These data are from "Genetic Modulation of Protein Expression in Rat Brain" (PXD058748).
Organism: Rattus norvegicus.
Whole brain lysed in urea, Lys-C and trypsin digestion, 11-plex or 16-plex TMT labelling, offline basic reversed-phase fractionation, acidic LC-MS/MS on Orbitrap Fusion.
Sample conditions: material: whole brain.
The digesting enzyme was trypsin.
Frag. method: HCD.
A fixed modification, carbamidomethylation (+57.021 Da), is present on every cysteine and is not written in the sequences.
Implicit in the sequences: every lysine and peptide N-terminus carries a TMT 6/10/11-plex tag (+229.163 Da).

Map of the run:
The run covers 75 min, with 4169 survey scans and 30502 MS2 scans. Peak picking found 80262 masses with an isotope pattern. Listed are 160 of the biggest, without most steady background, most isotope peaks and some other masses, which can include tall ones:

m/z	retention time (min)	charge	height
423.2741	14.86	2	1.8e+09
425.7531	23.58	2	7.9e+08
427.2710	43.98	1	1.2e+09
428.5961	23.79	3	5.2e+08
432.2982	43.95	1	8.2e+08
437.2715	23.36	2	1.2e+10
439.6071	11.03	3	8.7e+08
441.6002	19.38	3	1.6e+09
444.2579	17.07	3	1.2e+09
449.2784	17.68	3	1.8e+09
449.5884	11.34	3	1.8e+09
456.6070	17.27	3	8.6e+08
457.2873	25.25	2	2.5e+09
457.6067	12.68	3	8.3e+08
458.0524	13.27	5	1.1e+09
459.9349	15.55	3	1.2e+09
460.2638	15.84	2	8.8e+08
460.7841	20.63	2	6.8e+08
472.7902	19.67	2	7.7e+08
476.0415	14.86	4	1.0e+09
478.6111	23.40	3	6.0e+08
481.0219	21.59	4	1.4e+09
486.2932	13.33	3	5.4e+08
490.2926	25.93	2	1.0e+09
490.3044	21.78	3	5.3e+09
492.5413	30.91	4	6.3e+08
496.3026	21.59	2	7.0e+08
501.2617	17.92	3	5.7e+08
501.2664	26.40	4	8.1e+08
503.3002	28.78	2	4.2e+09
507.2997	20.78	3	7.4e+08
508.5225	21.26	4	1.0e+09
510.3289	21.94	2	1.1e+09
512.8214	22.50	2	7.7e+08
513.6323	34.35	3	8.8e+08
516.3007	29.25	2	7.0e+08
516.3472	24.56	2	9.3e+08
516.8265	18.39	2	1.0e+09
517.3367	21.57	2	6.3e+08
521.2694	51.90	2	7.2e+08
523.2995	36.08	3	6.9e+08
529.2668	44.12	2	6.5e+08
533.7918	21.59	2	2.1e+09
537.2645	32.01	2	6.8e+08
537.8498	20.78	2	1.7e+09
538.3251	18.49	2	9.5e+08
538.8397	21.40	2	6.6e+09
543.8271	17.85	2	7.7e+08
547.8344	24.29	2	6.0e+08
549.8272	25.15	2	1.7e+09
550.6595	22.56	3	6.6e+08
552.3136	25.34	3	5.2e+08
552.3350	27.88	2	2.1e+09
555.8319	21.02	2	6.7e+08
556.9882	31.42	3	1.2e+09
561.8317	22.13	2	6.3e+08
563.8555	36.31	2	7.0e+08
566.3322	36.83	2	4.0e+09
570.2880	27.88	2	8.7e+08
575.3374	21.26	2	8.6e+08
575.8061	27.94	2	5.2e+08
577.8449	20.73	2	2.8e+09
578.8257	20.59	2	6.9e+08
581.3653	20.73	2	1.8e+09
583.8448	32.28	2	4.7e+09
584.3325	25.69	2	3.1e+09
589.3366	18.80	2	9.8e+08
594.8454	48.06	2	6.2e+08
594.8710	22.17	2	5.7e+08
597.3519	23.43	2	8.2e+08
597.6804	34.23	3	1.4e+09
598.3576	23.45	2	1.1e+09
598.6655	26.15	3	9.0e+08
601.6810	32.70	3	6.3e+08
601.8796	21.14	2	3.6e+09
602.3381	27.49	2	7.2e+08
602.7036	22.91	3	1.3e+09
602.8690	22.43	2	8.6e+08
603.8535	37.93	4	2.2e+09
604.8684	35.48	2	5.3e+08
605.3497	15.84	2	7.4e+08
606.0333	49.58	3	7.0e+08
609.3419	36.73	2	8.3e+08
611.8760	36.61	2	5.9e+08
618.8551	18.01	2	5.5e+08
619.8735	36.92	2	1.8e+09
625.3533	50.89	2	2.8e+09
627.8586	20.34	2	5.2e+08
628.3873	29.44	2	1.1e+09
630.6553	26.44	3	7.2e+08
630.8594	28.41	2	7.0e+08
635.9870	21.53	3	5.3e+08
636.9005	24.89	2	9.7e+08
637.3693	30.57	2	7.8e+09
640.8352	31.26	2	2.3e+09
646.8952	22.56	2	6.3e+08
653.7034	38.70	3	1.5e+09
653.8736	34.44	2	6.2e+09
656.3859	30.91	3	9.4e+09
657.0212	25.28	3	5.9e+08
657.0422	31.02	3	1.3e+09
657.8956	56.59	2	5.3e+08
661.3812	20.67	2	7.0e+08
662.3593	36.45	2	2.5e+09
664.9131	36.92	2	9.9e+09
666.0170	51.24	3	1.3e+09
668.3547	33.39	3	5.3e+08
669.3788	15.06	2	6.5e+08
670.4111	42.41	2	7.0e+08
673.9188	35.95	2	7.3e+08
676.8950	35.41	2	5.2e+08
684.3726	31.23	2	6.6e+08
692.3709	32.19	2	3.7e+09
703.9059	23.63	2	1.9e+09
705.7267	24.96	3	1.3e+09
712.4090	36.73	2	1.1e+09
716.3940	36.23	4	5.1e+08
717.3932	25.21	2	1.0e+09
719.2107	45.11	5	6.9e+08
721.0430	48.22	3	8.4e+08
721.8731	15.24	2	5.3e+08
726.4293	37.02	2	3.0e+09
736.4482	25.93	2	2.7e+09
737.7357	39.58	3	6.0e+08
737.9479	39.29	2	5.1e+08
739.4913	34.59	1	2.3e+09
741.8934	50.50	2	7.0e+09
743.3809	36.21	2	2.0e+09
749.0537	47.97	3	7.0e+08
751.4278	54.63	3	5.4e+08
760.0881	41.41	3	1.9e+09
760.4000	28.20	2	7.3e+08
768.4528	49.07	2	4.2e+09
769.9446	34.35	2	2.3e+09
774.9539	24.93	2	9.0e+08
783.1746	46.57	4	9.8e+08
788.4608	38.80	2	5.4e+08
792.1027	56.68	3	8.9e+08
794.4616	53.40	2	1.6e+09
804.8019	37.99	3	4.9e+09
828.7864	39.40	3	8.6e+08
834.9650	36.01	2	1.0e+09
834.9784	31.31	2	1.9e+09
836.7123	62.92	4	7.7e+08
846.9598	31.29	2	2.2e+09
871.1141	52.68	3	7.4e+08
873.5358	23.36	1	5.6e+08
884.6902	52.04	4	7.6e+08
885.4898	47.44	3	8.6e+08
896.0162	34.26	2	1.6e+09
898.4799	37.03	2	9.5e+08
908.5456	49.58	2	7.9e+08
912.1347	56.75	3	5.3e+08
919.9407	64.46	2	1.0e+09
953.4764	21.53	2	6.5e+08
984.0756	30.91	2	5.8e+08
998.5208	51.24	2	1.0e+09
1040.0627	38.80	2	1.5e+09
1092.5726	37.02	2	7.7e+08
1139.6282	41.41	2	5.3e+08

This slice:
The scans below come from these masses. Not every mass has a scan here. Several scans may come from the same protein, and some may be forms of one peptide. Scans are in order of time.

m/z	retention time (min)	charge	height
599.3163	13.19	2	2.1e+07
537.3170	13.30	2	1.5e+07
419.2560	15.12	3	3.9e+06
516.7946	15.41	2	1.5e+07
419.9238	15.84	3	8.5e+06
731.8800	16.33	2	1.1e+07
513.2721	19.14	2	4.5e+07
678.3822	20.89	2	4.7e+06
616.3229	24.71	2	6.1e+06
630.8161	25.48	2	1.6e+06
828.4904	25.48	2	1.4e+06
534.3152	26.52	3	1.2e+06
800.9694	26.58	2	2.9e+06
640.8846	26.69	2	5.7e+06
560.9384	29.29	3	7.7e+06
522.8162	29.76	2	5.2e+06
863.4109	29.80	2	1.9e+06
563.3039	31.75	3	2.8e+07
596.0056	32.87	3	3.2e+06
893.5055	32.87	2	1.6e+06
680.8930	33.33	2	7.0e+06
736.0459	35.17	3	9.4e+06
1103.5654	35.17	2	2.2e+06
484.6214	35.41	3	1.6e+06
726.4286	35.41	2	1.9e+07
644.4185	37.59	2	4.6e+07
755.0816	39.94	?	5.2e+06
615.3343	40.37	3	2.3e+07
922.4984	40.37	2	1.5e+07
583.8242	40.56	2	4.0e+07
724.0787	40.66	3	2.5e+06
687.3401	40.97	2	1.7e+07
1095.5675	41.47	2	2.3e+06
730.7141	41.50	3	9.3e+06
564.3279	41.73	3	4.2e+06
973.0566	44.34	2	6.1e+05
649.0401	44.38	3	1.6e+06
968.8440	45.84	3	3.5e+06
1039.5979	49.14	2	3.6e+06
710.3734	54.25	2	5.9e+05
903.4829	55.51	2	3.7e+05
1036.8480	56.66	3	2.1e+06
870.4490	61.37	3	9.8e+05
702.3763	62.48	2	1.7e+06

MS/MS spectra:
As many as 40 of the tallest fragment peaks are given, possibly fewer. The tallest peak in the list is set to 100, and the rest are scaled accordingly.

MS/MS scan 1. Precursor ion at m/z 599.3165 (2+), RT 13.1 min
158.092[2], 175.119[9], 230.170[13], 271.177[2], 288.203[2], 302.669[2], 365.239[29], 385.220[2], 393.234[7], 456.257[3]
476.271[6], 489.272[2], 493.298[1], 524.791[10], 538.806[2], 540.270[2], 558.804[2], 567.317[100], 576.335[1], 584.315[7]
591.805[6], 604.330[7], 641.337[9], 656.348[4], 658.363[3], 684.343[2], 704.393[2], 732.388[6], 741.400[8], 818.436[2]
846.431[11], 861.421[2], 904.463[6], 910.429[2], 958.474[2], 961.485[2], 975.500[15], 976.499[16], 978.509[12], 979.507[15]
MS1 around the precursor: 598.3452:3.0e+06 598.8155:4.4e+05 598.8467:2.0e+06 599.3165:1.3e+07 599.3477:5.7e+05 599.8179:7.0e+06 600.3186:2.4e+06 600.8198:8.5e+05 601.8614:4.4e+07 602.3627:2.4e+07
Candidates, best first:
- YM(ox)QQNIR | 99%
Protein: Cadherin-2 (Cdh2, Q9Z1Y3)
Peak annotations:
y1-NH3+: 158.09
y1+: 175.12
whole tag: 230.17
y2-NH3+: 271.18
y2+: 288.20
a1+: 365.24
y3-NH3+: 385.22
b1+: 393.23
b2-CH4SO+: 476.27
b2+: 540.27
p-CH4SO++: 567.32
b3-CH4SO+: 604.33
y5-NH3+: 641.34
y5+: 658.36
b4-CH4SO+: 732.39
y6-CH4SO+: 741.40
b5-CH4SO+: 846.43
b5+: 910.43

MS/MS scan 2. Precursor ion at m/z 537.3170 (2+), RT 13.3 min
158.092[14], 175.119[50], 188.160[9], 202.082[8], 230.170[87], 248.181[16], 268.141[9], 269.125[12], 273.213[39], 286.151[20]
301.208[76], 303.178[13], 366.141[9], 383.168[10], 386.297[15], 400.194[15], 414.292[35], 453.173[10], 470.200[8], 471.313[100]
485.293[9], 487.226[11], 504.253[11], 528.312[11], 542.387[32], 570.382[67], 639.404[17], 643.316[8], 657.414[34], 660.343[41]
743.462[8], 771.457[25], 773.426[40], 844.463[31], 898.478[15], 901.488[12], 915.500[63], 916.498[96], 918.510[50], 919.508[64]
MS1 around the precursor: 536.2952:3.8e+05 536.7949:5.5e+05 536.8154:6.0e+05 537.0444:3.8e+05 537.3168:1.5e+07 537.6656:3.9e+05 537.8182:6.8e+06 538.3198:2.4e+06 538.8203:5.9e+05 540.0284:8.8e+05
Candidates, best first:
- AIGVSNQR | 99%
Protein: Glycerol kinase (Gk, Q63060)
Peak annotations:
y1-NH3+: 158.09
y1+: 175.12
int(SN): 202.08
whole tag: 230.17
a1+: 273.21
y2-NH3+: 286.15
b1+: 301.21
y2+: 303.18
a2+: 386.30
y3-NH3+: 400.19
b2+: 414.29
b3+: 471.31
y4-NH3+: 487.23
y4+: 504.25
p-H2O++: 528.31
a4+: 542.39
b4+: 570.38
b5-H2O+: 639.40
y6-NH3+: 643.32
b5+: 657.41
y6+: 660.34
a6+: 743.46
b6+: 771.46
y7+: 773.43

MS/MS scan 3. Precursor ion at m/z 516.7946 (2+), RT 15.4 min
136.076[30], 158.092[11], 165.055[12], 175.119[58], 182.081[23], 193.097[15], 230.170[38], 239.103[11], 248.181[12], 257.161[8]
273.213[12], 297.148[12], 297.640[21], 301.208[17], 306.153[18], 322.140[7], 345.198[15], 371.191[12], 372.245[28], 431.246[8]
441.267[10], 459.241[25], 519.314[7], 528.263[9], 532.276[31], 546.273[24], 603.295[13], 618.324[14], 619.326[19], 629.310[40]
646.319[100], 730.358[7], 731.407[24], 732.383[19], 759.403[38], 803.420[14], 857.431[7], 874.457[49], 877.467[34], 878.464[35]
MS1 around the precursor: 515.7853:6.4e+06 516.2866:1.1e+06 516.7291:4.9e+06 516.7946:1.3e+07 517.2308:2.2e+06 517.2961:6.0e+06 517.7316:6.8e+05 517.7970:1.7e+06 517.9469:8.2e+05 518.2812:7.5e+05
Candidates, best first:
- AACNLVR | 99%
Protein: ATP-dependent 6-phosphofructokinase, platelet type (Pfkp, P47860)
Peak annotations:
y1-NH3+: 158.09
y1+: 175.12
whole tag: 230.17
y2-NH3+: 257.16
a1+: 273.21
b1+: 301.21
b2+: 372.25
b3+: 532.28
a4+: 618.32
b4+: 646.32
a5+: 731.41
y6+: 732.38
b5+: 759.40

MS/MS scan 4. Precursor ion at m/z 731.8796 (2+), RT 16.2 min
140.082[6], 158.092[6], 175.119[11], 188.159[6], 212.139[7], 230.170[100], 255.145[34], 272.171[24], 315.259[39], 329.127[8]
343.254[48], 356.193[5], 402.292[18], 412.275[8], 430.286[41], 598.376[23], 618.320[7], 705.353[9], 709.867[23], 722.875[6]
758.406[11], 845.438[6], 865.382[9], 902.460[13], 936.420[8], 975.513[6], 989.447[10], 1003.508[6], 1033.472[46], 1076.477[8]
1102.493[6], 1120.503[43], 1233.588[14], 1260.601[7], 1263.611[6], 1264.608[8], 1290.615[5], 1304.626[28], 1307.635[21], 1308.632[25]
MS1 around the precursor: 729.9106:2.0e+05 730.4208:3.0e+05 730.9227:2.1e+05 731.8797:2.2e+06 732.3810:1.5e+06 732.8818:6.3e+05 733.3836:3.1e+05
Candidates, best first:
- LSPACSGTSTPR | 99%
Protein: Dedicator of cyto-kinesis 3 (Dock3, F1M4N6)
Peak annotations:
y1-NH3+: 158.09
y1+: 175.12
whole tag: 230.17
y2-NH3+: 255.15
y2+: 272.17
a1+: 315.26
int(PAC): 329.13
b1+: 343.25
y3-NH3+: 356.19
a2+: 402.29
b2-H2O+: 412.28
b2+: 430.29
b4+: 598.38
y6+: 618.32
y7+: 705.35
p-H2O++: 722.88
b5+: 758.41
b6+: 845.44
y8+: 865.38
b7+: 902.46
y9+: 936.42
a8+: 975.51
b8+: 1003.51
y10+: 1033.47
y11-H2O+: 1102.49
y11+: 1120.50

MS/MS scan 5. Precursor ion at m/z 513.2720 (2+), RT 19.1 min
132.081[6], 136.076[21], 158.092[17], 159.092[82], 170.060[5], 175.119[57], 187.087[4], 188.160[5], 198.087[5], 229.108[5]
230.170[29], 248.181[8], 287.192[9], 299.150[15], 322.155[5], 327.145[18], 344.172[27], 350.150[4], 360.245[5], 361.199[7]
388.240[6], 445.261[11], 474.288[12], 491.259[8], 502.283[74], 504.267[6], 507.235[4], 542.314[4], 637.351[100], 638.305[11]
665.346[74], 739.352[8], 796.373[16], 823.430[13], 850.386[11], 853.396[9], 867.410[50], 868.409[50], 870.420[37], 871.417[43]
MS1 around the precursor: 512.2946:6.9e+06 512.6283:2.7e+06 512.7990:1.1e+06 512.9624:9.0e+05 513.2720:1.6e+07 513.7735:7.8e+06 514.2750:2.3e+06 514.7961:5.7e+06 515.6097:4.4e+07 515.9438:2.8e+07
Candidates, best first:
- GTGGYWR | 99%
Protein: NAD-dependent protein deacylase sirtuin-5, mitochondrial (Sirt5, Q68FX9)
Peak annotations:
Imm-Y: 136.08
y1-NH3+: 158.09
Imm-W: 159.09
y1+: 175.12
whole tag: 230.17
b1+: 287.19
int(YW-CO): 322.16
y2-NH3+: 344.17
int(YW): 350.15
a2+: 360.25
y2+: 361.20
b2+: 388.24
b3+: 445.26
a4+: 474.29
b4+: 502.28
p-H2O++: 504.27
y3-NH3+: 507.24
a5+: 637.35
y5+: 638.31
b5+: 665.35
y6+: 739.35

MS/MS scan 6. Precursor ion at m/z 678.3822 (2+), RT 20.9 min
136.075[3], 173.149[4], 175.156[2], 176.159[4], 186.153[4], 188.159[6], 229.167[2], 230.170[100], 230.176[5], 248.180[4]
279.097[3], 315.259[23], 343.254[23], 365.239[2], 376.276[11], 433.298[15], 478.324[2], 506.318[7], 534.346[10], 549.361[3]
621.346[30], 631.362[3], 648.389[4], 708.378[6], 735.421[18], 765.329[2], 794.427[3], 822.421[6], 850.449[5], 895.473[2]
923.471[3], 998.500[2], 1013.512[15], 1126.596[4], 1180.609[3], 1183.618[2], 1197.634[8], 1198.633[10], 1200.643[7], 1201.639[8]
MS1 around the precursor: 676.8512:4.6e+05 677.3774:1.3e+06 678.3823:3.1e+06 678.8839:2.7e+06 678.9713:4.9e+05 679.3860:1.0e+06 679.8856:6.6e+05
Candidates, best first:
- IYDSNTGK | 99%
Protein: RNA polymerase II subunit A C-terminal domain phosphatase (Ctdp1, A0A0G2K0J7)
Peak annotations:
Imm-Y: 136.08
whole tag: 230.17
int(YD): 279.10
a1+: 315.26
b1+: 343.25
y1+: 376.28
y2+: 433.30
a2+: 478.32
b2+: 506.32
y3+: 534.35
b3+: 621.35
y4-NH3+: 631.36
y4+: 648.39
b4+: 708.38
y5+: 735.42
a5+: 794.43
b5+: 822.42
y6+: 850.45
a6+: 895.47
b6+: 923.47
y7+: 1013.51

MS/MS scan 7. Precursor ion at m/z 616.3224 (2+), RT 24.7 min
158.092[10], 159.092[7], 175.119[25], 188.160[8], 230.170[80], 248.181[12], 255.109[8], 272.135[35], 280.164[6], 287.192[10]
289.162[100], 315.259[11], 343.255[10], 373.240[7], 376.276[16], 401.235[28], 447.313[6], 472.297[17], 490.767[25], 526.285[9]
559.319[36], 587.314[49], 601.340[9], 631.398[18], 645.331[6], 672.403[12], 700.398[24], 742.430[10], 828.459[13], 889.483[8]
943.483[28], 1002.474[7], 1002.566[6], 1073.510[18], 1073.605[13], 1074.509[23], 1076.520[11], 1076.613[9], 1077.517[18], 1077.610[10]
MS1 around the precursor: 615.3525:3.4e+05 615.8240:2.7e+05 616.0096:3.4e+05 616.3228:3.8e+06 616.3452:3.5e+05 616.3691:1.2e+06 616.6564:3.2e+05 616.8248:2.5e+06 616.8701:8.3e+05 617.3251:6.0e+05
Candidates, best first:
- GNWLQDNR | 99%
Protein: RNA guanine-7 methyltransferase activating subunit (Ramac, D4AD33)
Peak annotations:
y1-NH3+: 158.09
Imm-W: 159.09
y1+: 175.12
whole tag: 230.17
y2-NH3+: 272.14
b1+: 287.19
y2+: 289.16
a2+: 373.24
b2+: 401.24
a3+: 559.32
b3+: 587.31
y5+: 645.33
a4+: 672.40
b4+: 700.40
b5+: 828.46
b6+: 943.48

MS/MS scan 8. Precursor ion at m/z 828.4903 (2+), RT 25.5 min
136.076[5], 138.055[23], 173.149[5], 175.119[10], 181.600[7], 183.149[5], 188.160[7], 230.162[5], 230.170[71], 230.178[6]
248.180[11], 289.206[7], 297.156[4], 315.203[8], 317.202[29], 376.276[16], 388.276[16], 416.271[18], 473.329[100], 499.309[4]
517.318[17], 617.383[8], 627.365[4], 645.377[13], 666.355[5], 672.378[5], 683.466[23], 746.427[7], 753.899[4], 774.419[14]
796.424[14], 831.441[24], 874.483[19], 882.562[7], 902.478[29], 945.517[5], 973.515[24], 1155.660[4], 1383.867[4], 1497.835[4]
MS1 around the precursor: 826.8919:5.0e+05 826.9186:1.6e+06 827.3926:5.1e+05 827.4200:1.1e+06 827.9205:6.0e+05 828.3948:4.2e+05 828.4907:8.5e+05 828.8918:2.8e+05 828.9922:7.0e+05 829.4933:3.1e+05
Candidates, best first:
- SVTQEGAAPLPK | 99%
Protein: Fibulin-2 (Fbln2, G3V6X1)
Peak annotations:
whole tag: 230.17
a1+: 289.21
int(GAAP): 297.16
b1+: 317.20
y1+: 376.28
a2+: 388.28
b2+: 416.27
y2+: 473.33
b3-H2O+: 499.31
b3+: 517.32
a4+: 617.38
b4-H2O+: 627.37
b4+: 645.38
y4+: 683.47
a5+: 746.43
b5+: 774.42
b6+: 831.44
a7+: 874.48
y7+: 882.56
b7+: 902.48
a8+: 945.52
b8+: 973.52

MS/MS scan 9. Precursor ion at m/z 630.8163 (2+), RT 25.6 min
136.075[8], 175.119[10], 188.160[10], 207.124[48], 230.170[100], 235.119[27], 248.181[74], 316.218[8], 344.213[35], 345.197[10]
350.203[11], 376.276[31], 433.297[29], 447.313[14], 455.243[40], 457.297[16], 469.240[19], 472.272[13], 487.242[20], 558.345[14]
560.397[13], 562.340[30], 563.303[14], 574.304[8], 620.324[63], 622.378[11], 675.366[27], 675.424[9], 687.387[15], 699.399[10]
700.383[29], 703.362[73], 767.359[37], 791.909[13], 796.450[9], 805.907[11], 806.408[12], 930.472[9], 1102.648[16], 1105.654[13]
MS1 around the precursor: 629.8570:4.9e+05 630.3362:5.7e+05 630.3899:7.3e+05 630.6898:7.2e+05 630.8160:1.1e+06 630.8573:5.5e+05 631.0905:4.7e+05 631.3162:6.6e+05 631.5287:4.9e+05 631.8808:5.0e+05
Candidates, best first:
- FGEGM(ox)PHLQ | 90%
Protein: Protein deacetylase HDAC6 (Hdac6, A0A8I6GM68)
Peak annotations:
whole tag: 230.17
b3+: 563.30
b4+: 620.32
b5-CH4SO+: 703.36
b5+: 767.36

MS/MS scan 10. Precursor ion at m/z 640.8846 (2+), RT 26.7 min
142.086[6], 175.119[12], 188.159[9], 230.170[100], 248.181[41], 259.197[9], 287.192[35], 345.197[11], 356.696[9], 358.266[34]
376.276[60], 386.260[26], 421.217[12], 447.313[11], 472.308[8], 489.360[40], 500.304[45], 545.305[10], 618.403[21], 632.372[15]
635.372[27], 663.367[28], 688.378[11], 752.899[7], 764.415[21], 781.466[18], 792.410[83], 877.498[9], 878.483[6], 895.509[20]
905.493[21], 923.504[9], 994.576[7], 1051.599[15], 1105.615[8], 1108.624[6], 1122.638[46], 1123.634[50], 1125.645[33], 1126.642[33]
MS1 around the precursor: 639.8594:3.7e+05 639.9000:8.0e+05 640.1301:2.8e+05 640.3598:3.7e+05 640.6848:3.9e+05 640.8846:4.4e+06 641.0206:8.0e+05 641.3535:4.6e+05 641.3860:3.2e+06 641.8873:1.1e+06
Candidates, best first:
- GVNYEIK | 99%
Protein: Roundabout homolog 1 (Robo1, O55005)
Peak annotations:
whole tag: 230.17
a1+: 259.20
b1+: 287.19
a2+: 358.27
y1+: 376.28
b2+: 386.26
a3+: 472.31
y2+: 489.36
b3+: 500.30
y3+: 618.40
p-NH3++: 632.37
a4+: 635.37
b4+: 663.37
a5+: 764.42
y4+: 781.47
b5+: 792.41
y5-H2O+: 877.50
y5-NH3+: 878.48
y5+: 895.51
b6+: 905.49
y6+: 994.58

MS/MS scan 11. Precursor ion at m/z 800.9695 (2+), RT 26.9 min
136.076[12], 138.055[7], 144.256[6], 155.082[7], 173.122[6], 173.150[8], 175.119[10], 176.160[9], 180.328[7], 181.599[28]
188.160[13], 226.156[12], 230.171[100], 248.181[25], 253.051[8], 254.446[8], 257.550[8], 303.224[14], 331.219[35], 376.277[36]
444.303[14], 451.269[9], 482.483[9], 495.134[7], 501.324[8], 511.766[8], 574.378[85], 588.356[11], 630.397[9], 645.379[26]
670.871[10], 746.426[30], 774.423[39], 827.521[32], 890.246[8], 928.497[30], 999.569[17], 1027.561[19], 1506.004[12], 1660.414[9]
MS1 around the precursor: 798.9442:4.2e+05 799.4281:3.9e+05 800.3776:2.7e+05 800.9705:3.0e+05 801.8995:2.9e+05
Candidates, best first:
- TIGSGEPGVPTK | 99%
Protein: RNA binding motif protein 26 (Rbm26, D3ZRC3)
Peak annotations:
int(PG): 155.08
whole tag: 230.17
a1+: 303.22
b1+: 331.22
y1+: 376.28
b2+: 444.30
b3+: 501.32
y3+: 574.38
b4+: 588.36
b5+: 645.38
a6+: 746.43
b6+: 774.42
y6+: 827.52
b8+: 928.50
a9+: 999.57
b9+: 1027.56

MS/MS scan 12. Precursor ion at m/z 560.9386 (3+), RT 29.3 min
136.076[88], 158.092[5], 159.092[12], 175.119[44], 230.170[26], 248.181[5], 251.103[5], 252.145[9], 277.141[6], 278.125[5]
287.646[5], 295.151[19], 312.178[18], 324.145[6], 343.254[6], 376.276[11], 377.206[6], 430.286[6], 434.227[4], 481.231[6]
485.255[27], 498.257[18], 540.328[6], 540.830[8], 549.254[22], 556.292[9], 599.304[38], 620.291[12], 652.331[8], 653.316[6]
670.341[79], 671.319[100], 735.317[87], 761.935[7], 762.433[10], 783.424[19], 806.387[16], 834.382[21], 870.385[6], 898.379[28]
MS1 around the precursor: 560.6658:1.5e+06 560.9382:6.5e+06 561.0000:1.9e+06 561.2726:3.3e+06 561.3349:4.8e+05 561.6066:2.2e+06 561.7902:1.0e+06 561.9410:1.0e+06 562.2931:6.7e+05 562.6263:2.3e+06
Candidates, best first:
- M(ox)GDADYLATWHR | 99%
Protein: Protein deacetylase HDAC6 (Hdac6, A0A8I6GM68)
Peak annotations:
Imm-Y: 136.08
y1-NH3+: 158.09
Imm-W: 159.09
y1+: 175.12
whole tag: 230.17
y2-NH3+: 295.15
y2+: 312.18
int(WH): 324.15
b1+: 377.21
b2+: 434.23
y3-NH3+: 481.23
b3-CH4SO+: 485.26
y3+: 498.26
b3+: 549.25
b4-CH4SO+: 556.29
y4+: 599.30
b4+: 620.29
y5-H2O+: 652.33
y5-NH3+: 653.32
y5+: 670.34
b5-CH4SO+: 671.32
b5+: 735.32
y6+: 783.42
b6-CH4SO+: 834.38
a6+: 870.39
b6+: 898.38

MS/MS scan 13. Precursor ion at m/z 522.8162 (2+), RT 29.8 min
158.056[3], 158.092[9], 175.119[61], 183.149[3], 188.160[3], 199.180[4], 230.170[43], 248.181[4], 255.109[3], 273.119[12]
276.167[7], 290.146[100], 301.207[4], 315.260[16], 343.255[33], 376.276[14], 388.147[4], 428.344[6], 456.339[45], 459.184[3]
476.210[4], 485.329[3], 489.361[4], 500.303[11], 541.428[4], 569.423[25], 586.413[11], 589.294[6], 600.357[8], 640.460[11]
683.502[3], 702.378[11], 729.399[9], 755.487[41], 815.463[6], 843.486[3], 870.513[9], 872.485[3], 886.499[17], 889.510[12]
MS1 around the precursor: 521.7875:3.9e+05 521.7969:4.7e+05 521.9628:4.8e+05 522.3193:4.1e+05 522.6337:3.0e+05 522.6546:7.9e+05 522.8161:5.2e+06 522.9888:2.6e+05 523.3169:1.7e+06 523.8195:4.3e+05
Candidates, best first:
- LLIADDR | 99%
Protein: Phospholipase (Pld2, F1LPQ4)
Peak annotations:
y1-NH3+: 158.09
y1+: 175.12
whole tag: 230.17
y2-NH3+: 273.12
y2+: 290.15
a1+: 315.26
b1+: 343.26
y3-NH3+: 388.15
a2+: 428.34
b2+: 456.34
y4-NH3+: 459.18
y4+: 476.21
a3+: 541.43
b3+: 569.42
y5+: 589.29
b4+: 640.46
y6+: 702.38
b5+: 755.49
b6+: 870.51

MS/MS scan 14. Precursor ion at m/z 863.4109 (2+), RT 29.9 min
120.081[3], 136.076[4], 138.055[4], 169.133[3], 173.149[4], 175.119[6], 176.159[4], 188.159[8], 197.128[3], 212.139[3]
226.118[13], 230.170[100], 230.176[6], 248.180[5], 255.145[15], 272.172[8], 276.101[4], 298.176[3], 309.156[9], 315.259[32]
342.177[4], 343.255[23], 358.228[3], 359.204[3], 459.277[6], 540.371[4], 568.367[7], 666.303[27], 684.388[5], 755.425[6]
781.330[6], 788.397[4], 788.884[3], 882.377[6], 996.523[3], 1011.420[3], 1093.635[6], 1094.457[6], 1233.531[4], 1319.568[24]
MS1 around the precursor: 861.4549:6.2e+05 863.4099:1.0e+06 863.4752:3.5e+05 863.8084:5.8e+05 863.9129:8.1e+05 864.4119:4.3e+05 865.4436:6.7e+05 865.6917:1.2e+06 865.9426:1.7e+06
Candidates, best first:
- LPQM(ox)ETDCFSPR | 99%
Protein: Ubiquitin protein ligase E3 component n-recognin 4 (Ubr4, F1LQI5)
Peak annotations:
Imm-F: 120.08
y1+: 175.12
whole tag: 230.17
y2-NH3+: 255.15
y2+: 272.17
a1+: 315.26
y3-NH3+: 342.18
b1+: 343.26
y3+: 359.20
a3+: 540.37
b3+: 568.37
y5+: 666.30
y6+: 781.33
y7+: 882.38
b7-CH4SO+: 996.52
y8+: 1011.42
y9-CH4SO+: 1094.46
y11-CH4SO+: 1319.57

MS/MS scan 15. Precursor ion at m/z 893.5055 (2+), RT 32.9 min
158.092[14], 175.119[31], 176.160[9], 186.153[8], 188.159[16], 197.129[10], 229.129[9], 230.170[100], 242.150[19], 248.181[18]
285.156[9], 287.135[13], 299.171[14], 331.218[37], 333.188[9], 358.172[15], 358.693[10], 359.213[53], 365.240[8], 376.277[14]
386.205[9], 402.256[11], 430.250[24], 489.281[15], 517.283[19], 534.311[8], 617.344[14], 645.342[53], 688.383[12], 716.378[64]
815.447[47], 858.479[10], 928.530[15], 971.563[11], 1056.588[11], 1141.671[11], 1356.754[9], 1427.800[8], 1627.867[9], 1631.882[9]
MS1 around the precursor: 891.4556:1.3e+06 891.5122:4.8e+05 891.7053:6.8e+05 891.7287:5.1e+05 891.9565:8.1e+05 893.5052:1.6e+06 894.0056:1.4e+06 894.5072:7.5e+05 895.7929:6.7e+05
Candidates, best first:
- EASQAVIQLQGVSAR | 99%
Protein: Kelch-like family member 26 (Klhl26, A0ABK0LIM8)
Peak annotations:
y1-NH3+: 158.09
y1+: 175.12
y2-NH3+: 229.13
whole tag: 230.17
int(IQ): 242.15
int(QGV): 285.16
int(ASQ): 287.14
int(QAV): 299.17
a1+: 331.22
y3+: 333.19
int(ASQA): 358.17
b1+: 359.21
int(SQAV): 386.21
a2+: 402.26
b2+: 430.25
y5+: 489.28
b3+: 517.28
a4+: 617.34
b4+: 645.34
a5+: 688.38
b5+: 716.38
b6+: 815.45
y8+: 858.48
b7+: 928.53
y9+: 971.56
b8+: 1056.59
y11+: 1141.67
y13+: 1356.75
y14+: 1427.80

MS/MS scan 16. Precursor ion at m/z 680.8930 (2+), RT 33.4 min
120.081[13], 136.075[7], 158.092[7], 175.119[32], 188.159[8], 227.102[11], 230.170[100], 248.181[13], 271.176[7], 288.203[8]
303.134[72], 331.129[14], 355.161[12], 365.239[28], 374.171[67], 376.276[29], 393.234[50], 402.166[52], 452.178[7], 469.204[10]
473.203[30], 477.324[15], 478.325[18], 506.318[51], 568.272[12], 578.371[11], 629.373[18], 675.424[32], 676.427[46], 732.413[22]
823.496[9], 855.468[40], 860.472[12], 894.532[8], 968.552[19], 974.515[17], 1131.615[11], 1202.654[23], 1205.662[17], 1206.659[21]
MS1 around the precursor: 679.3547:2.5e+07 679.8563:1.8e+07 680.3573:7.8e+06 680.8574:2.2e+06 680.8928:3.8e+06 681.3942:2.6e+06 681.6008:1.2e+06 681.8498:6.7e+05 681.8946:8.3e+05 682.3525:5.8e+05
Candidates, best first:
- YLPEQNVLR | 99%
Protein: Diaphanous-related formin 2 (Diaph2, A0A8I5ZUN2)
Peak annotations:
Imm-Y: 136.08
y1-NH3+: 158.09
y1+: 175.12
whole tag: 230.17
y2-NH3+: 271.18
y2+: 288.20
int(PEQ): 355.16
a1+: 365.24
b1+: 393.23
int(PEQN): 469.20
a2+: 478.33
b2+: 506.32
int(PEQNV): 568.27
y5+: 629.37
b4+: 732.41
y7+: 855.47
b5+: 860.47
y8+: 968.55
b6+: 974.52

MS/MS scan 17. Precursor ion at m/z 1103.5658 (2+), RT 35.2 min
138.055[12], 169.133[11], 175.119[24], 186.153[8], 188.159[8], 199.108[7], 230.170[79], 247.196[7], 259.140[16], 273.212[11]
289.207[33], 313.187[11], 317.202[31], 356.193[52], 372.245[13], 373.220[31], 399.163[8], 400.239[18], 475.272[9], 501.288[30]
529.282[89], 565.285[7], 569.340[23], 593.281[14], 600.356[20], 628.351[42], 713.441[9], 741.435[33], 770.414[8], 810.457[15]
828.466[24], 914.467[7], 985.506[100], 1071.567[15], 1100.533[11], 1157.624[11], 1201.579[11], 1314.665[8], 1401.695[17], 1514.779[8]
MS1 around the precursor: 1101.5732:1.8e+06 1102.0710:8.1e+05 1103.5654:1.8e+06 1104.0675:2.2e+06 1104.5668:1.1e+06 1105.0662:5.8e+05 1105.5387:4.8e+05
Candidates, best first:
- SM(ox)EVLSITDAGSGGSPVPTR | 99%
Protein: Serine/threonine-protein kinase BRSK1 (Brsk1, B2DD29)
Peak annotations:
y1+: 175.12
int(PT): 199.11
whole tag: 230.17
y2-NH3+: 259.14
a1+: 289.21
b1+: 317.20
y3-NH3+: 356.19
y3+: 373.22
b2-CH4SO+: 400.24
b3-CH4SO+: 529.28
a3+: 565.29
y5+: 569.34
b3+: 593.28
b4-CH4SO+: 628.35
b5-CH4SO+: 741.44
y8+: 770.41
b6-CH4SO+: 828.47
y10+: 914.47
y11+: 985.51
p-CH4SO++: 1071.57
y12+: 1100.53
b9-CH4SO+: 1157.62
y13+: 1201.58
y14+: 1314.67
y15+: 1401.70
y16+: 1514.78

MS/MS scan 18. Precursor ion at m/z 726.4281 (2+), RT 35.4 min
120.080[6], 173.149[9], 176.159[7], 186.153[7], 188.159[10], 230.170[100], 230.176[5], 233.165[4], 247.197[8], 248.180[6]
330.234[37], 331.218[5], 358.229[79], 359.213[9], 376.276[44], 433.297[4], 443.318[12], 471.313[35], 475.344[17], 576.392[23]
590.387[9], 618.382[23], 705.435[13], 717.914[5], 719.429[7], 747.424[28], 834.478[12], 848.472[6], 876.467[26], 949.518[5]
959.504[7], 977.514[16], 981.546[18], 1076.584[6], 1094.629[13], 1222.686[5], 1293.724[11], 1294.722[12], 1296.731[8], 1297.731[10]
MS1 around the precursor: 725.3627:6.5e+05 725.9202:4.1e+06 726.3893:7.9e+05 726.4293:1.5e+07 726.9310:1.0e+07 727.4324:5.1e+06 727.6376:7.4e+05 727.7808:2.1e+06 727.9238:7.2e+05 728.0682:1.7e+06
Candidates, best first:
- QLFEETVK | 99%
Protein: Golgin A7 family, member B (Golga7b, A0ABK0LAJ0)
Peak annotations:
Imm-F: 120.08
whole tag: 230.17
a1+: 330.23
b1+: 358.23
y1+: 376.28
a2+: 443.32
b2+: 471.31
y2+: 475.34
y3+: 576.39
a3+: 590.39
b3+: 618.38
y4+: 705.44
p-NH3++: 717.91
a4+: 719.43
b4+: 747.42
y5+: 834.48
a5+: 848.47
b5+: 876.47
a6+: 949.52
b6-H2O+: 959.50
b6+: 977.51
y6+: 981.55
b7+: 1076.58
y7+: 1094.63

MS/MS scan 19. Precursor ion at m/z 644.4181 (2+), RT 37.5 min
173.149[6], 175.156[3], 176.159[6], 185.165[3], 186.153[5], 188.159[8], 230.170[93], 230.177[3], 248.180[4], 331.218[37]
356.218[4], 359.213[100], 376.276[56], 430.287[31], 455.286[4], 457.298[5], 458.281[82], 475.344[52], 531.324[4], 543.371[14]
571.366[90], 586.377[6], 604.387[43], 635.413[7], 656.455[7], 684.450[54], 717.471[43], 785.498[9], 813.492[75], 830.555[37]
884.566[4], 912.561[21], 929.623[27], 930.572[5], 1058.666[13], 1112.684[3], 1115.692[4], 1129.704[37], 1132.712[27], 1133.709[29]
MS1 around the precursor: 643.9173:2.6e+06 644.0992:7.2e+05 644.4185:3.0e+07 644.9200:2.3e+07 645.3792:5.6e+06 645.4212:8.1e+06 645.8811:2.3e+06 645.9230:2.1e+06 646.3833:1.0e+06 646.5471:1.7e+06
Candidates, best first:
- EVLLEVK | 99%
Protein: Beta-2-syntrophin (Sntb2, D3ZMX6)
Peak annotations:
whole tag: 230.17
a1+: 331.22
int(LLE): 356.22
b1+: 359.21
y1+: 376.28
a2+: 430.29
int(VLLE): 455.29
b2+: 458.28
y2+: 475.34
a3+: 543.37
b3+: 571.37
y3-H2O+: 586.38
y3+: 604.39
p-H2O++: 635.41
a4+: 656.46
b4+: 684.45
y4+: 717.47
a5+: 785.50
b5+: 813.49
y5+: 830.56
a6+: 884.57
b6+: 912.56
y6+: 929.62

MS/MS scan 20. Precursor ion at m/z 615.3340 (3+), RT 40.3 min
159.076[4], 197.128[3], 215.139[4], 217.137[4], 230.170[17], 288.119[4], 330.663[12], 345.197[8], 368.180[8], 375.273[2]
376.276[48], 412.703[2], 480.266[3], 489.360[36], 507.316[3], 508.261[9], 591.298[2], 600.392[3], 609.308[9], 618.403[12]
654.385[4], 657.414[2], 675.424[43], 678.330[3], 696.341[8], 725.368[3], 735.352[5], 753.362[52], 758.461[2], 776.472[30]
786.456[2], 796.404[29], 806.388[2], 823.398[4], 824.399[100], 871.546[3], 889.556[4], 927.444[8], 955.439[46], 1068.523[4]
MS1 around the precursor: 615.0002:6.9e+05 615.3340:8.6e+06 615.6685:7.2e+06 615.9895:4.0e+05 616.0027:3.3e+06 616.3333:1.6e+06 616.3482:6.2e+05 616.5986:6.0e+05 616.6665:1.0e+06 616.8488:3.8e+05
Candidates, best first:
- DYTSGAMLTGELK | 99%
Protein: Tryptophan--tRNA ligase, cytoplasmic (Wars1, Q6P7B0)
Peak annotations:
int(TG): 159.08
int(LT-H2O): 197.13
int(LT): 215.14
whole tag: 230.17
int(TGE): 288.12
b1+: 345.20
y1+: 376.28
a2+: 480.27
y2+: 489.36
b2+: 508.26
b3-H2O+: 591.30
y3-H2O+: 600.39
b3+: 609.31
y3+: 618.40
y4-H2O+: 657.41
y4+: 675.42
b4-H2O+: 678.33
b4+: 696.34
a5+: 725.37
b5-H2O+: 735.35
b5+: 753.36
y5-H2O+: 758.46
y5+: 776.47
a6+: 796.40
b6-H2O+: 806.39
b6+: 824.40
y6-H2O+: 871.55
y6+: 889.56
a7+: 927.44
b7+: 955.44
b8+: 1068.52

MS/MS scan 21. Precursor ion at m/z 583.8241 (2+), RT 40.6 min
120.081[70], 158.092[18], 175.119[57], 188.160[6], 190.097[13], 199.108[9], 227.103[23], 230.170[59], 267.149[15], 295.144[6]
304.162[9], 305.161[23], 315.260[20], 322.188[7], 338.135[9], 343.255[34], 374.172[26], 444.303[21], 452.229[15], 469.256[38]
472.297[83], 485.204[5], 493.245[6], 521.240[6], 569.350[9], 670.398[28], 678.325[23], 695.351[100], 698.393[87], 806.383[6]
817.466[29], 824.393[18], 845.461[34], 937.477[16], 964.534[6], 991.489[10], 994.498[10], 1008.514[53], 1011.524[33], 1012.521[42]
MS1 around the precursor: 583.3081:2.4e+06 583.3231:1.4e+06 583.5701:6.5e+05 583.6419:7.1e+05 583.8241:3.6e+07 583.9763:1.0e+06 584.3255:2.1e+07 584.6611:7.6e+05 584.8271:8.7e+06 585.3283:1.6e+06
Candidates, best first:
- LEPEFFR | 99%
Protein: Dedicator of cyto-kinesis 3 (Dock3, F1M4N6)
Peak annotations:
Imm-F: 120.08
y1-NH3+: 158.09
y1+: 175.12
int(EP-CO): 199.11
int(EP): 227.10
whole tag: 230.17
int(FF-CO): 267.15
int(FF): 295.14
y2-NH3+: 305.16
a1+: 315.26
y2+: 322.19
b1+: 343.26
int(PEF): 374.17
a2+: 444.30
y3-NH3+: 452.23
y3+: 469.26
b2+: 472.30
int(PEFF): 521.24
b3+: 569.35
a4+: 670.40
y5-NH3+: 678.33
y5+: 695.35
b4+: 698.39
y6-H2O+: 806.38
a5+: 817.47
y6+: 824.39
b5+: 845.46

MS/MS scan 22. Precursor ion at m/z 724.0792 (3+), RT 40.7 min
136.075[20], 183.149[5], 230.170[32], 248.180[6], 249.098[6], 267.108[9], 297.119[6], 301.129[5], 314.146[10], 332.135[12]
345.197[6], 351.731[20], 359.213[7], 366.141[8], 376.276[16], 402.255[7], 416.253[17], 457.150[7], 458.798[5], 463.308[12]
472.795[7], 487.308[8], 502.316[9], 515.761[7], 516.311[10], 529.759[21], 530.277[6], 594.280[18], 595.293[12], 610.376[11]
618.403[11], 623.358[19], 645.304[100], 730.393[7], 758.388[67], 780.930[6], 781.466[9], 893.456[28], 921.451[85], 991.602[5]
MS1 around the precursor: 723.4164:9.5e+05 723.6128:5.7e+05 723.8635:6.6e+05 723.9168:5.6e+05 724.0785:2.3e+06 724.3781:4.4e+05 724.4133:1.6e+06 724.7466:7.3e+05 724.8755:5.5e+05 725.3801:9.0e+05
Candidates, best first:
- KDEISVDSLDFSK | 99%
Protein: Serine/threonine-protein phosphatase 2A 55 kDa regulatory subunit B beta isoform (Ppp2r2b, P36877)
Peak annotations:
whole tag: 230.17
b2++: 351.73
y1+: 376.28
b3++: 416.25
y2+: 463.31
b4++: 472.80
b5++: 516.31
y3+: 610.38
b7++: 623.36
b10++: 780.93

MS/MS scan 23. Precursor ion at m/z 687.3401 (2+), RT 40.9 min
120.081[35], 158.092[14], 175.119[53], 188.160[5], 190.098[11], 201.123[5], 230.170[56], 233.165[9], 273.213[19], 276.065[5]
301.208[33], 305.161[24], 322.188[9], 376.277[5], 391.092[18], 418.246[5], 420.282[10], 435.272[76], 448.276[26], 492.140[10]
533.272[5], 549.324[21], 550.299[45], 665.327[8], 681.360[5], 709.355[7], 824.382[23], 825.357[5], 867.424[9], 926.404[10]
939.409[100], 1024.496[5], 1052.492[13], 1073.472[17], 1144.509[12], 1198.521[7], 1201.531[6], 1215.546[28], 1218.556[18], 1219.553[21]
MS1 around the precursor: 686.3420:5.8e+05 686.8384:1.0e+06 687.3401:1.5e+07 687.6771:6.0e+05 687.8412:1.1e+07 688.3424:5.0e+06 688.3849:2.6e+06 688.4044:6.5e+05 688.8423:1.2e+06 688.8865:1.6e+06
Candidates, best first:
- AFTCDDLFR | 99%
Protein: N-alpha-acetyltransferase 20 (Naa20, F7FBG0)
Peak annotations:
Imm-F: 120.08
y1-NH3+: 158.09
y1+: 175.12
whole tag: 230.17
a1+: 273.21
int(CD): 276.07
b1+: 301.21
y2-NH3+: 305.16
y2+: 322.19
int(CDD): 391.09
y3-NH3+: 418.25
a2+: 420.28
y3+: 435.27
b2+: 448.28
int(TCDD): 492.14
y4-NH3+: 533.27
b3+: 549.32
y4+: 550.30
y5+: 665.33
a4+: 681.36
b4+: 709.36
b5+: 824.38
y6+: 825.36
y7+: 926.40
b6+: 939.41
a7+: 1024.50
b7+: 1052.49
y8+: 1073.47

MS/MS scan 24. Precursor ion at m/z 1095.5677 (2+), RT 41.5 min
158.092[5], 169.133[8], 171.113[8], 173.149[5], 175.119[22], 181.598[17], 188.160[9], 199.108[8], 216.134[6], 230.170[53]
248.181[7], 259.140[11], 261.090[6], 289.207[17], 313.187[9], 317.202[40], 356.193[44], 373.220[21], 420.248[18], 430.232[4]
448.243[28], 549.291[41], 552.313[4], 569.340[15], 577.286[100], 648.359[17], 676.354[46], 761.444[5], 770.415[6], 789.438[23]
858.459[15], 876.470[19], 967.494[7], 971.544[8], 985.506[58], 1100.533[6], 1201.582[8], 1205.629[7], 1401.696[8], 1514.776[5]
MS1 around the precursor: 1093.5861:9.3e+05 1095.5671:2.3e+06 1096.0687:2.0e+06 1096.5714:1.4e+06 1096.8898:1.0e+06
Relative to scan 17, the neutral mass is about 16.00 Da lighter. Recurring here: that scan's y3+, y5+, y8+, y11+, y12+, y13+, y15+ and y16+. Moved by the same mass: scan 17's b3+ to 577.29.
Candidates, best first:
- SMEVLSITDAGSGGSPVPTR | 99%
Protein: Serine/threonine-protein kinase BRSK1 (Brsk1, B2DD29)
Peak annotations:
y1-NH3+: 158.09
int(PT-CO): 171.11
y1+: 175.12
int(PT): 199.11
whole tag: 230.17
y2-NH3+: 259.14
int(ME): 261.09
a1+: 289.21
b1+: 317.20
y3-NH3+: 356.19
y3+: 373.22
a2+: 420.25
b2-H2O+: 430.23
b2+: 448.24
a3+: 549.29
y5-NH3+: 552.31
y5+: 569.34
b3+: 577.29
a4+: 648.36
b4+: 676.35
a5+: 761.44
y8+: 770.42
b5+: 789.44
b6-H2O+: 858.46
b6+: 876.47
y11-H2O+: 967.49
b7-H2O+: 971.54
y11+: 985.51
y12+: 1100.53
y13+: 1201.58
b9+: 1205.63
y15+: 1401.70
y16+: 1514.78

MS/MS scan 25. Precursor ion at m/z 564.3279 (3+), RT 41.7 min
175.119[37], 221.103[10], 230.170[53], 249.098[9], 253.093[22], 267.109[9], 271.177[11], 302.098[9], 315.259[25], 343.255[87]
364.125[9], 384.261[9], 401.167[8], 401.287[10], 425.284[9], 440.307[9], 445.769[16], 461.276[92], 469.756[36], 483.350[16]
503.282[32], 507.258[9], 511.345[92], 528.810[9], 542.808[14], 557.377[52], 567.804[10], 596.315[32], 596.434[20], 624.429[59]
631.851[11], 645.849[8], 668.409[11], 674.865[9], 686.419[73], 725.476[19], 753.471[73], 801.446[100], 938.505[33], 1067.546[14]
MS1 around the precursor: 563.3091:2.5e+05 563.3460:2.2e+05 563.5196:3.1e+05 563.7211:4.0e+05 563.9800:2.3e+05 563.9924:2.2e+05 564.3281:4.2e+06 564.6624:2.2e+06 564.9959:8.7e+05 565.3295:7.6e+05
Candidates, best first:
- LPALEHDEGVLLR | 99%
Protein: Dedicator of cyto-kinesis 3 (Dock3, F1M4N6)
Peak annotations:
y1+: 175.12
whole tag: 230.17
int(EH-H2O): 249.10
int(HD): 253.09
int(EH): 267.11
y2-NH3+: 271.18
int(DEG): 302.10
a1+: 315.26
b1+: 343.26
y3-NH3+: 384.26
int(DEGV): 401.17
y3+: 401.29
b2+: 440.31
b6++: 445.77
y8++: 469.76
a3+: 483.35
b7++: 503.28
b3+: 511.35
y5+: 557.38
b8++: 567.80
b9++: 596.32
a4+: 596.43
b4+: 624.43
b10++: 645.85
y6-H2O+: 668.41
y12++: 674.87
y6+: 686.42
a5+: 725.48
b5+: 753.47
y7+: 801.45
y8+: 938.51
y9+: 1067.55

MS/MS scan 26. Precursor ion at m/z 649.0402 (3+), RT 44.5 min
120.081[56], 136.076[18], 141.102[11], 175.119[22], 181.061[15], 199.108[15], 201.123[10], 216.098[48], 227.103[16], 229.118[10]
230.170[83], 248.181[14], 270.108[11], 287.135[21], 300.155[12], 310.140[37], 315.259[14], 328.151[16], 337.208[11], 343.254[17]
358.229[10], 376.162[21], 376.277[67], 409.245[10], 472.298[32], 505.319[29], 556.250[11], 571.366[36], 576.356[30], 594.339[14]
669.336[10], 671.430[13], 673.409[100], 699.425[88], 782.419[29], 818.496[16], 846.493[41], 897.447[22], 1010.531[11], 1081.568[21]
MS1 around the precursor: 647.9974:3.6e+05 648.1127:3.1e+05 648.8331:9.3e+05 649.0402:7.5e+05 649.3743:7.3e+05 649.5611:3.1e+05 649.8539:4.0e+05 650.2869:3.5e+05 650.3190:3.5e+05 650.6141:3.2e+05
Candidates, best first:
- IEVQFPETVPAEK | 99%
Protein: Contactin-4 (Cntn4, Q62845)
Peak annotations:
Imm-F: 120.08
int(PE-CO): 199.11
int(TV): 201.12
int(PE): 227.10
int(EV): 229.12
whole tag: 230.17
int(PET-H2O): 310.14
a1+: 315.26
int(PET): 328.15
y4++: 337.21
b1+: 343.25
y1+: 376.28
b2+: 472.30
y2+: 505.32
b3+: 571.37
y3+: 576.36
a4+: 671.43
y4+: 673.41
b4+: 699.43
a5+: 818.50
b5+: 846.49

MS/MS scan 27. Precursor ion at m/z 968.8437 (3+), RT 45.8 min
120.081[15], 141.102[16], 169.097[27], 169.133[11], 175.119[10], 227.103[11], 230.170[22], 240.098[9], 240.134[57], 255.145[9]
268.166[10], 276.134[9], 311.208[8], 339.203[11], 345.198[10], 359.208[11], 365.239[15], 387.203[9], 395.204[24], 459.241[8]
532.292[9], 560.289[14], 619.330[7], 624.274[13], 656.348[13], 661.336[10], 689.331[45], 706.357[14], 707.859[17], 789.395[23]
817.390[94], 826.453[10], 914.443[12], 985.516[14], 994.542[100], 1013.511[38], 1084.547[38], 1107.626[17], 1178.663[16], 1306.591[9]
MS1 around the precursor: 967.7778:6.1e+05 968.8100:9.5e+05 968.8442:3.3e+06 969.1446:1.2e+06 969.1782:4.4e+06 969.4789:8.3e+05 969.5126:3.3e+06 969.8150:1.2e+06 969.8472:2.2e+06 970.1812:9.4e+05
Candidates, best first:
- DNTEQPVAPAAFQQALPAAVAQAGGPR | 99%
Protein: Coiled-coil and C2 domain-containing protein 1B (Cc2d1b, Q5FVK6)
Peak annotations:
Imm-F: 120.08
int(AP-CO): 141.10
int(AP): 169.10
y1+: 175.12
whole tag: 230.17
int(APA): 240.13
y2-NH3+: 255.15
int(PVA): 268.17
int(FQ): 276.13
int(VAPA): 339.20
b1+: 345.20
int(PAAF): 387.20
b2+: 459.24
a3+: 532.29
b3+: 560.29
y7+: 656.35
a4+: 661.34
b4+: 689.33
a5+: 789.40
b5+: 817.39
y9+: 826.45
b6+: 914.44
a7+: 985.52
y11+: 994.54
b7+: 1013.51
b8+: 1084.55
y12+: 1107.63
y13+: 1178.66

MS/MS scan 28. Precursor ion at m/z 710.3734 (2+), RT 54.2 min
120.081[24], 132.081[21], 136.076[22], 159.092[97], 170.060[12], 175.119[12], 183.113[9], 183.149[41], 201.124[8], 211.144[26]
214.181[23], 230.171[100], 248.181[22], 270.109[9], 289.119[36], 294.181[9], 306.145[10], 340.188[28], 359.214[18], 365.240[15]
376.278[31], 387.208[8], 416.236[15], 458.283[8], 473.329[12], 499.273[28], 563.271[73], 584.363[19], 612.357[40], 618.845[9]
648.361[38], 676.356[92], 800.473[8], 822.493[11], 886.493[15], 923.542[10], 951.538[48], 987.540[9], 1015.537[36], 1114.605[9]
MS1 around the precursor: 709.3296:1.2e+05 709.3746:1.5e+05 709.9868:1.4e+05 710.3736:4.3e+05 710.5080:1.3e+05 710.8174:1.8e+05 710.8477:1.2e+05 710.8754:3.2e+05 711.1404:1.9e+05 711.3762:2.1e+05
Candidates, best first:
- EGM(ox)IPLEVWT | 99%
Protein: Phospholipase (Pld2, F1LPQ4)
Peak annotations:
Imm-W: 159.09
whole tag: 230.17
y2+: 306.15
int(PLE): 340.19
b1+: 359.21
y3-H2O+: 387.21
b2+: 416.24
b3-CH4SO+: 499.27
b3+: 563.27
b4-CH4SO+: 612.36
a4+: 648.36
b4+: 676.36
b6-CH4SO+: 822.49
b6+: 886.49
b7-CH4SO+: 951.54
a7+: 987.54
b7+: 1015.54
b8+: 1114.61

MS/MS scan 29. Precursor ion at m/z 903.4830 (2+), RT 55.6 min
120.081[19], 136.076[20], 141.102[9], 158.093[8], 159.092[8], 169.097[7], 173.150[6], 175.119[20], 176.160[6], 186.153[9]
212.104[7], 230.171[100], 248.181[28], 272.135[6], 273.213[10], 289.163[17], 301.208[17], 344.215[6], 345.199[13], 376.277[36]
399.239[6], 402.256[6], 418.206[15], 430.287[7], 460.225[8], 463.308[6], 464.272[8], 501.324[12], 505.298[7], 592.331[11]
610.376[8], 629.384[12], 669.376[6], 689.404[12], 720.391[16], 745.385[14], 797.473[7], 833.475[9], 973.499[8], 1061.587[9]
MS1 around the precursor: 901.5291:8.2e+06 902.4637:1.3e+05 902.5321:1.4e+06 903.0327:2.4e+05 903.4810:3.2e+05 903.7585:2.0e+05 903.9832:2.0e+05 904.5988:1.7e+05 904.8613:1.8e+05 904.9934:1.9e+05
Candidates, best first:
- AYQQILDVLDENR | 99%
Protein: Mitochondrial fission factor (Mff, A0A0G2K2M2)
Peak annotations:
Imm-Y: 136.08
y1-NH3+: 158.09
y1+: 175.12
whole tag: 230.17
y2-NH3+: 272.14
a1+: 273.21
y2+: 289.16
b1+: 301.21
y3+: 418.21
b2+: 464.27
b3+: 592.33
b4+: 720.39
y6+: 745.39
b5+: 833.48
y8+: 973.50
b7+: 1061.59

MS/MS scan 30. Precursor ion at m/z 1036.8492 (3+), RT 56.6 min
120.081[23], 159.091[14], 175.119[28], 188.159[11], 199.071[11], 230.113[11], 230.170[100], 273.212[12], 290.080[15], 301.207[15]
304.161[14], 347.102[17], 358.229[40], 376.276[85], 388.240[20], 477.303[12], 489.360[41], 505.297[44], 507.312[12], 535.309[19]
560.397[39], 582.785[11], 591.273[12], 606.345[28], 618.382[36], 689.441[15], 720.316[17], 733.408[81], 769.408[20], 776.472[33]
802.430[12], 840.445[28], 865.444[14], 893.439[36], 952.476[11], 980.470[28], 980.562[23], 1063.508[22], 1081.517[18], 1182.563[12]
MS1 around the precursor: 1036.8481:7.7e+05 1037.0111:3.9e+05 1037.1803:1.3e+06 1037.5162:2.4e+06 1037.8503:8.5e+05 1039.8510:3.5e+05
Candidates, best first:
- QFLDCSTTQSDLTLCEGFSEALK | 99%
Protein: Coiled-coil-helix-coiled-coil-helix domain containing 10 (Chchd10, F7EXD9)
Peak annotations:
Imm-F: 120.08
int(TQ): 230.11
whole tag: 230.17
int(CE): 290.08
int(CEG): 347.10
b1+: 358.23
y1+: 376.28
a2+: 477.30
y2+: 489.36
b2+: 505.30
y3+: 560.40
b3+: 618.38
y4+: 689.44
b4+: 733.41
y5+: 776.47
a5+: 865.44
b5+: 893.44
a6+: 952.48
b6+: 980.47
y7+: 980.56
b7-H2O+: 1063.51
b7+: 1081.52
b8+: 1182.56

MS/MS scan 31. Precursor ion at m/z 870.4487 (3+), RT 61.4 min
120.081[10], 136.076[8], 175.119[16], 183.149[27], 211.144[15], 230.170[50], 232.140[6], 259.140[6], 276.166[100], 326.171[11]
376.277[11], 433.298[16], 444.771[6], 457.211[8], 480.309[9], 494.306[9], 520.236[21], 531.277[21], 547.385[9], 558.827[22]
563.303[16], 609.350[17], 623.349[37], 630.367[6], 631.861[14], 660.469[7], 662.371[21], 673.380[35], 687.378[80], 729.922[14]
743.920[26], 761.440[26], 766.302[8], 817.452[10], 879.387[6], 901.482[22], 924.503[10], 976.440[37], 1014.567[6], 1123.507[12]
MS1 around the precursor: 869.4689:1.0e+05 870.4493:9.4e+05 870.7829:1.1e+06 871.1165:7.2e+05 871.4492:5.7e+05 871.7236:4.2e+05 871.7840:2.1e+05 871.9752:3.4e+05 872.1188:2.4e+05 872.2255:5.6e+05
Candidates, best first:
- WDKVEEQLFPLMDEDTR | 99%
Protein: RNA polymerase II subunit A C-terminal domain phosphatase (Ctdp1, A0A0G2K0J7)
Peak annotations:
Imm-F: 120.08
y1+: 175.12
int(PL-CO): 183.15
int(PL): 211.14
whole tag: 230.17
y2-NH3+: 259.14
y2+: 276.17
b3++: 444.77
int(PLMD): 457.21
b4++: 494.31
y4+: 520.24
b2+: 531.28
b5++: 558.83
b6++: 623.35
b7++: 687.38
b8++: 743.92
y6+: 766.30
b9++: 817.45
y7+: 879.39
y8+: 976.44
y9+: 1123.51

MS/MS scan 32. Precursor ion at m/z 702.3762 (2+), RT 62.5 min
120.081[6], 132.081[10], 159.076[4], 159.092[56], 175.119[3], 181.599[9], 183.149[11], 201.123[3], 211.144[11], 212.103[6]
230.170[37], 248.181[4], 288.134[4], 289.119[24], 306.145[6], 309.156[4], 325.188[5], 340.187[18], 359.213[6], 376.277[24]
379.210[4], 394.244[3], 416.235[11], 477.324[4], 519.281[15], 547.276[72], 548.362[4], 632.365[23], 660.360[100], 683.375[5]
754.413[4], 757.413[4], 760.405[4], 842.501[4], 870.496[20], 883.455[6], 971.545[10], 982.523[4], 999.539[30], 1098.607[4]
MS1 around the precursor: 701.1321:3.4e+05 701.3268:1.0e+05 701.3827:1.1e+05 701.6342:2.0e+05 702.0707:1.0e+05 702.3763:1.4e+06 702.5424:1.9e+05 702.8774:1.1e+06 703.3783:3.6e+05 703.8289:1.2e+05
Compared with scan 28, this peptide measures about 15.99 Da lighter. The peaks in common include scan 28's b1+, b2+ and y2+. Moved by the same mass: that scan's b3+ to 547.28, b4+ to 660.36, b6+ to 870.50, b7+ to 999.54, b8+ to 1098.61.
Candidates, best first:
- EGMIPLEVWT | 99%
Protein: Phospholipase (Pld2, F1LPQ4)
Peak annotations:
Imm-W: 159.09
int(IP-CO): 183.15
int(IP): 211.14
whole tag: 230.17
y2-H2O+: 288.13
y2+: 306.15
int(PLE): 340.19
b1+: 359.21
b2+: 416.24
a3+: 519.28
b3+: 547.28
a4+: 632.37
b4+: 660.36
b5+: 757.41
a6+: 842.50
b6+: 870.50
a7+: 971.55
b7+: 999.54
b8+: 1098.61

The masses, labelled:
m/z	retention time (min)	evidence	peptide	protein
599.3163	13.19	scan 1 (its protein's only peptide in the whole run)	YM(ox)QQNIR	Cdh2 (rests on one peptide)
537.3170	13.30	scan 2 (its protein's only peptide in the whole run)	AIGVSNQR	Gk (rests on one peptide)
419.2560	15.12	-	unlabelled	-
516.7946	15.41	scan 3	AACNLVR	Pfkp
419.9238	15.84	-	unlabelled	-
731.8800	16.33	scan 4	LSPACSGTSTPR	Dock3
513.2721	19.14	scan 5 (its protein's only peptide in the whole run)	GTGGYWR	Sirt5 (rests on one peptide)
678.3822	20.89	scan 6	IYDSNTGK	Ctdp1
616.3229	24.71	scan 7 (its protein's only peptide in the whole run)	GNWLQDNR	Ramac (rests on one peptide)
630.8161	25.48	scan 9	FGEGM(ox)PHLQ	Hdac6
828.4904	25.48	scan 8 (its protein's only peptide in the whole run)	SVTQEGAAPLPK	Fbln2 (rests on one peptide)
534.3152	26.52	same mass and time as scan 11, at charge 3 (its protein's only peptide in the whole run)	TIGSGEPGVPTK	Rbm26 (rests on one peptide)
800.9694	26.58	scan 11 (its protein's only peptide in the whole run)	TIGSGEPGVPTK	Rbm26 (rests on one peptide)
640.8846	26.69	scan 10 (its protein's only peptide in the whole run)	GVNYEIK	Robo1 (rests on one peptide)
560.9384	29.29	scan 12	M(ox)GDADYLATWHR	Hdac6
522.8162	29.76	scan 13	LLIADDR	Pld2
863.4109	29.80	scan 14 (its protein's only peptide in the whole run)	LPQM(ox)ETDCFSPR	Ubr4 (rests on one peptide)
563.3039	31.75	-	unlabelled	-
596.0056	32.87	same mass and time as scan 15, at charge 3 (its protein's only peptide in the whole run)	EASQAVIQLQGVSAR	Klhl26 (rests on one peptide)
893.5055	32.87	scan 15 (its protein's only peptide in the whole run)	EASQAVIQLQGVSAR	Klhl26 (rests on one peptide)
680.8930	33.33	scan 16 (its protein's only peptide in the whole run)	YLPEQNVLR	Diaph2 (rests on one peptide)
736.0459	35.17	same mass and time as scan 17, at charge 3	SM(ox)EVLSITDAGSGGSPVPTR	Brsk1
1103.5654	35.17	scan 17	SM(ox)EVLSITDAGSGGSPVPTR	Brsk1
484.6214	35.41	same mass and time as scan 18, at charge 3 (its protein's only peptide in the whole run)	QLFEETVK	Golga7b (rests on one peptide)
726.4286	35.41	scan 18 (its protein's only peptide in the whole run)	QLFEETVK	Golga7b (rests on one peptide)
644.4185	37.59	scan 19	EVLLEVK	Sntb2
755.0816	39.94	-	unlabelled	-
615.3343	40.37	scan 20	DYTSGAMLTGELK	Wars1
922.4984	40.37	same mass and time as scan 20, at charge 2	DYTSGAMLTGELK	Wars1
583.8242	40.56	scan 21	LEPEFFR	Dock3
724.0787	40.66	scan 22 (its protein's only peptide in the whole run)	KDEISVDSLDFSK	Ppp2r2b (rests on one peptide)
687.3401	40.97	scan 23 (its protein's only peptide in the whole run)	AFTCDDLFR	Naa20 (rests on one peptide)
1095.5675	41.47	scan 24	SMEVLSITDAGSGGSPVPTR	Brsk1
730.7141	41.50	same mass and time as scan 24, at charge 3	SMEVLSITDAGSGGSPVPTR	Brsk1
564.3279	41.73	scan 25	LPALEHDEGVLLR	Dock3
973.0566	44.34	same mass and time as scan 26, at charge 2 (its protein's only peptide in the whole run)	IEVQFPETVPAEK	Cntn4 (rests on one peptide)
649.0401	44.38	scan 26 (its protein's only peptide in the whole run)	IEVQFPETVPAEK	Cntn4 (rests on one peptide)
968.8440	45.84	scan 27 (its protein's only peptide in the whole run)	DNTEQPVAPAAFQQALPAAVAQAGGPR	Cc2d1b (rests on one peptide)
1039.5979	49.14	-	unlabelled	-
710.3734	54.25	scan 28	EGM(ox)IPLEVWT	Pld2
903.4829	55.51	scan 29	AYQQILDVLDENR	Mff
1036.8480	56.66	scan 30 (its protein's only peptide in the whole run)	QFLDCSTTQSDLTLCEGFSEALK	Chchd10 (rests on one peptide)
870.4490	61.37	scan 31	WDKVEEQLFPLMDEDTR	Ctdp1
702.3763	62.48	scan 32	EGMIPLEVWT	Pld2

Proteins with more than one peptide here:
- Scans 4, 21 and 25: 3 peptides of Dedicator of cyto-kinesis 3 (Dock3, F1M4N6). These scans cover residues 1350-1356, 1636-1647 and 2023-2035 of its 2071 residues.
- Scans 6 and 31: 2 peptides of RNA polymerase II subunit A C-terminal domain phosphatase (Ctdp1, A0A0G2K0J7). These scans cover residues 778-794 and 833-840 of its 1030 residues.
- Scans 9 and 12: 2 peptides of Protein deacetylase HDAC6 (Hdac6, A0A8I6GM68). These scans cover residues 740-751 and 1175-1183 of its 1183 residues.
- Scans 13, 28 and 32: 2 peptides of Phospholipase (Pld2, F1LPQ4). These scans cover residues 770-776 and 935-944 of its 944 residues.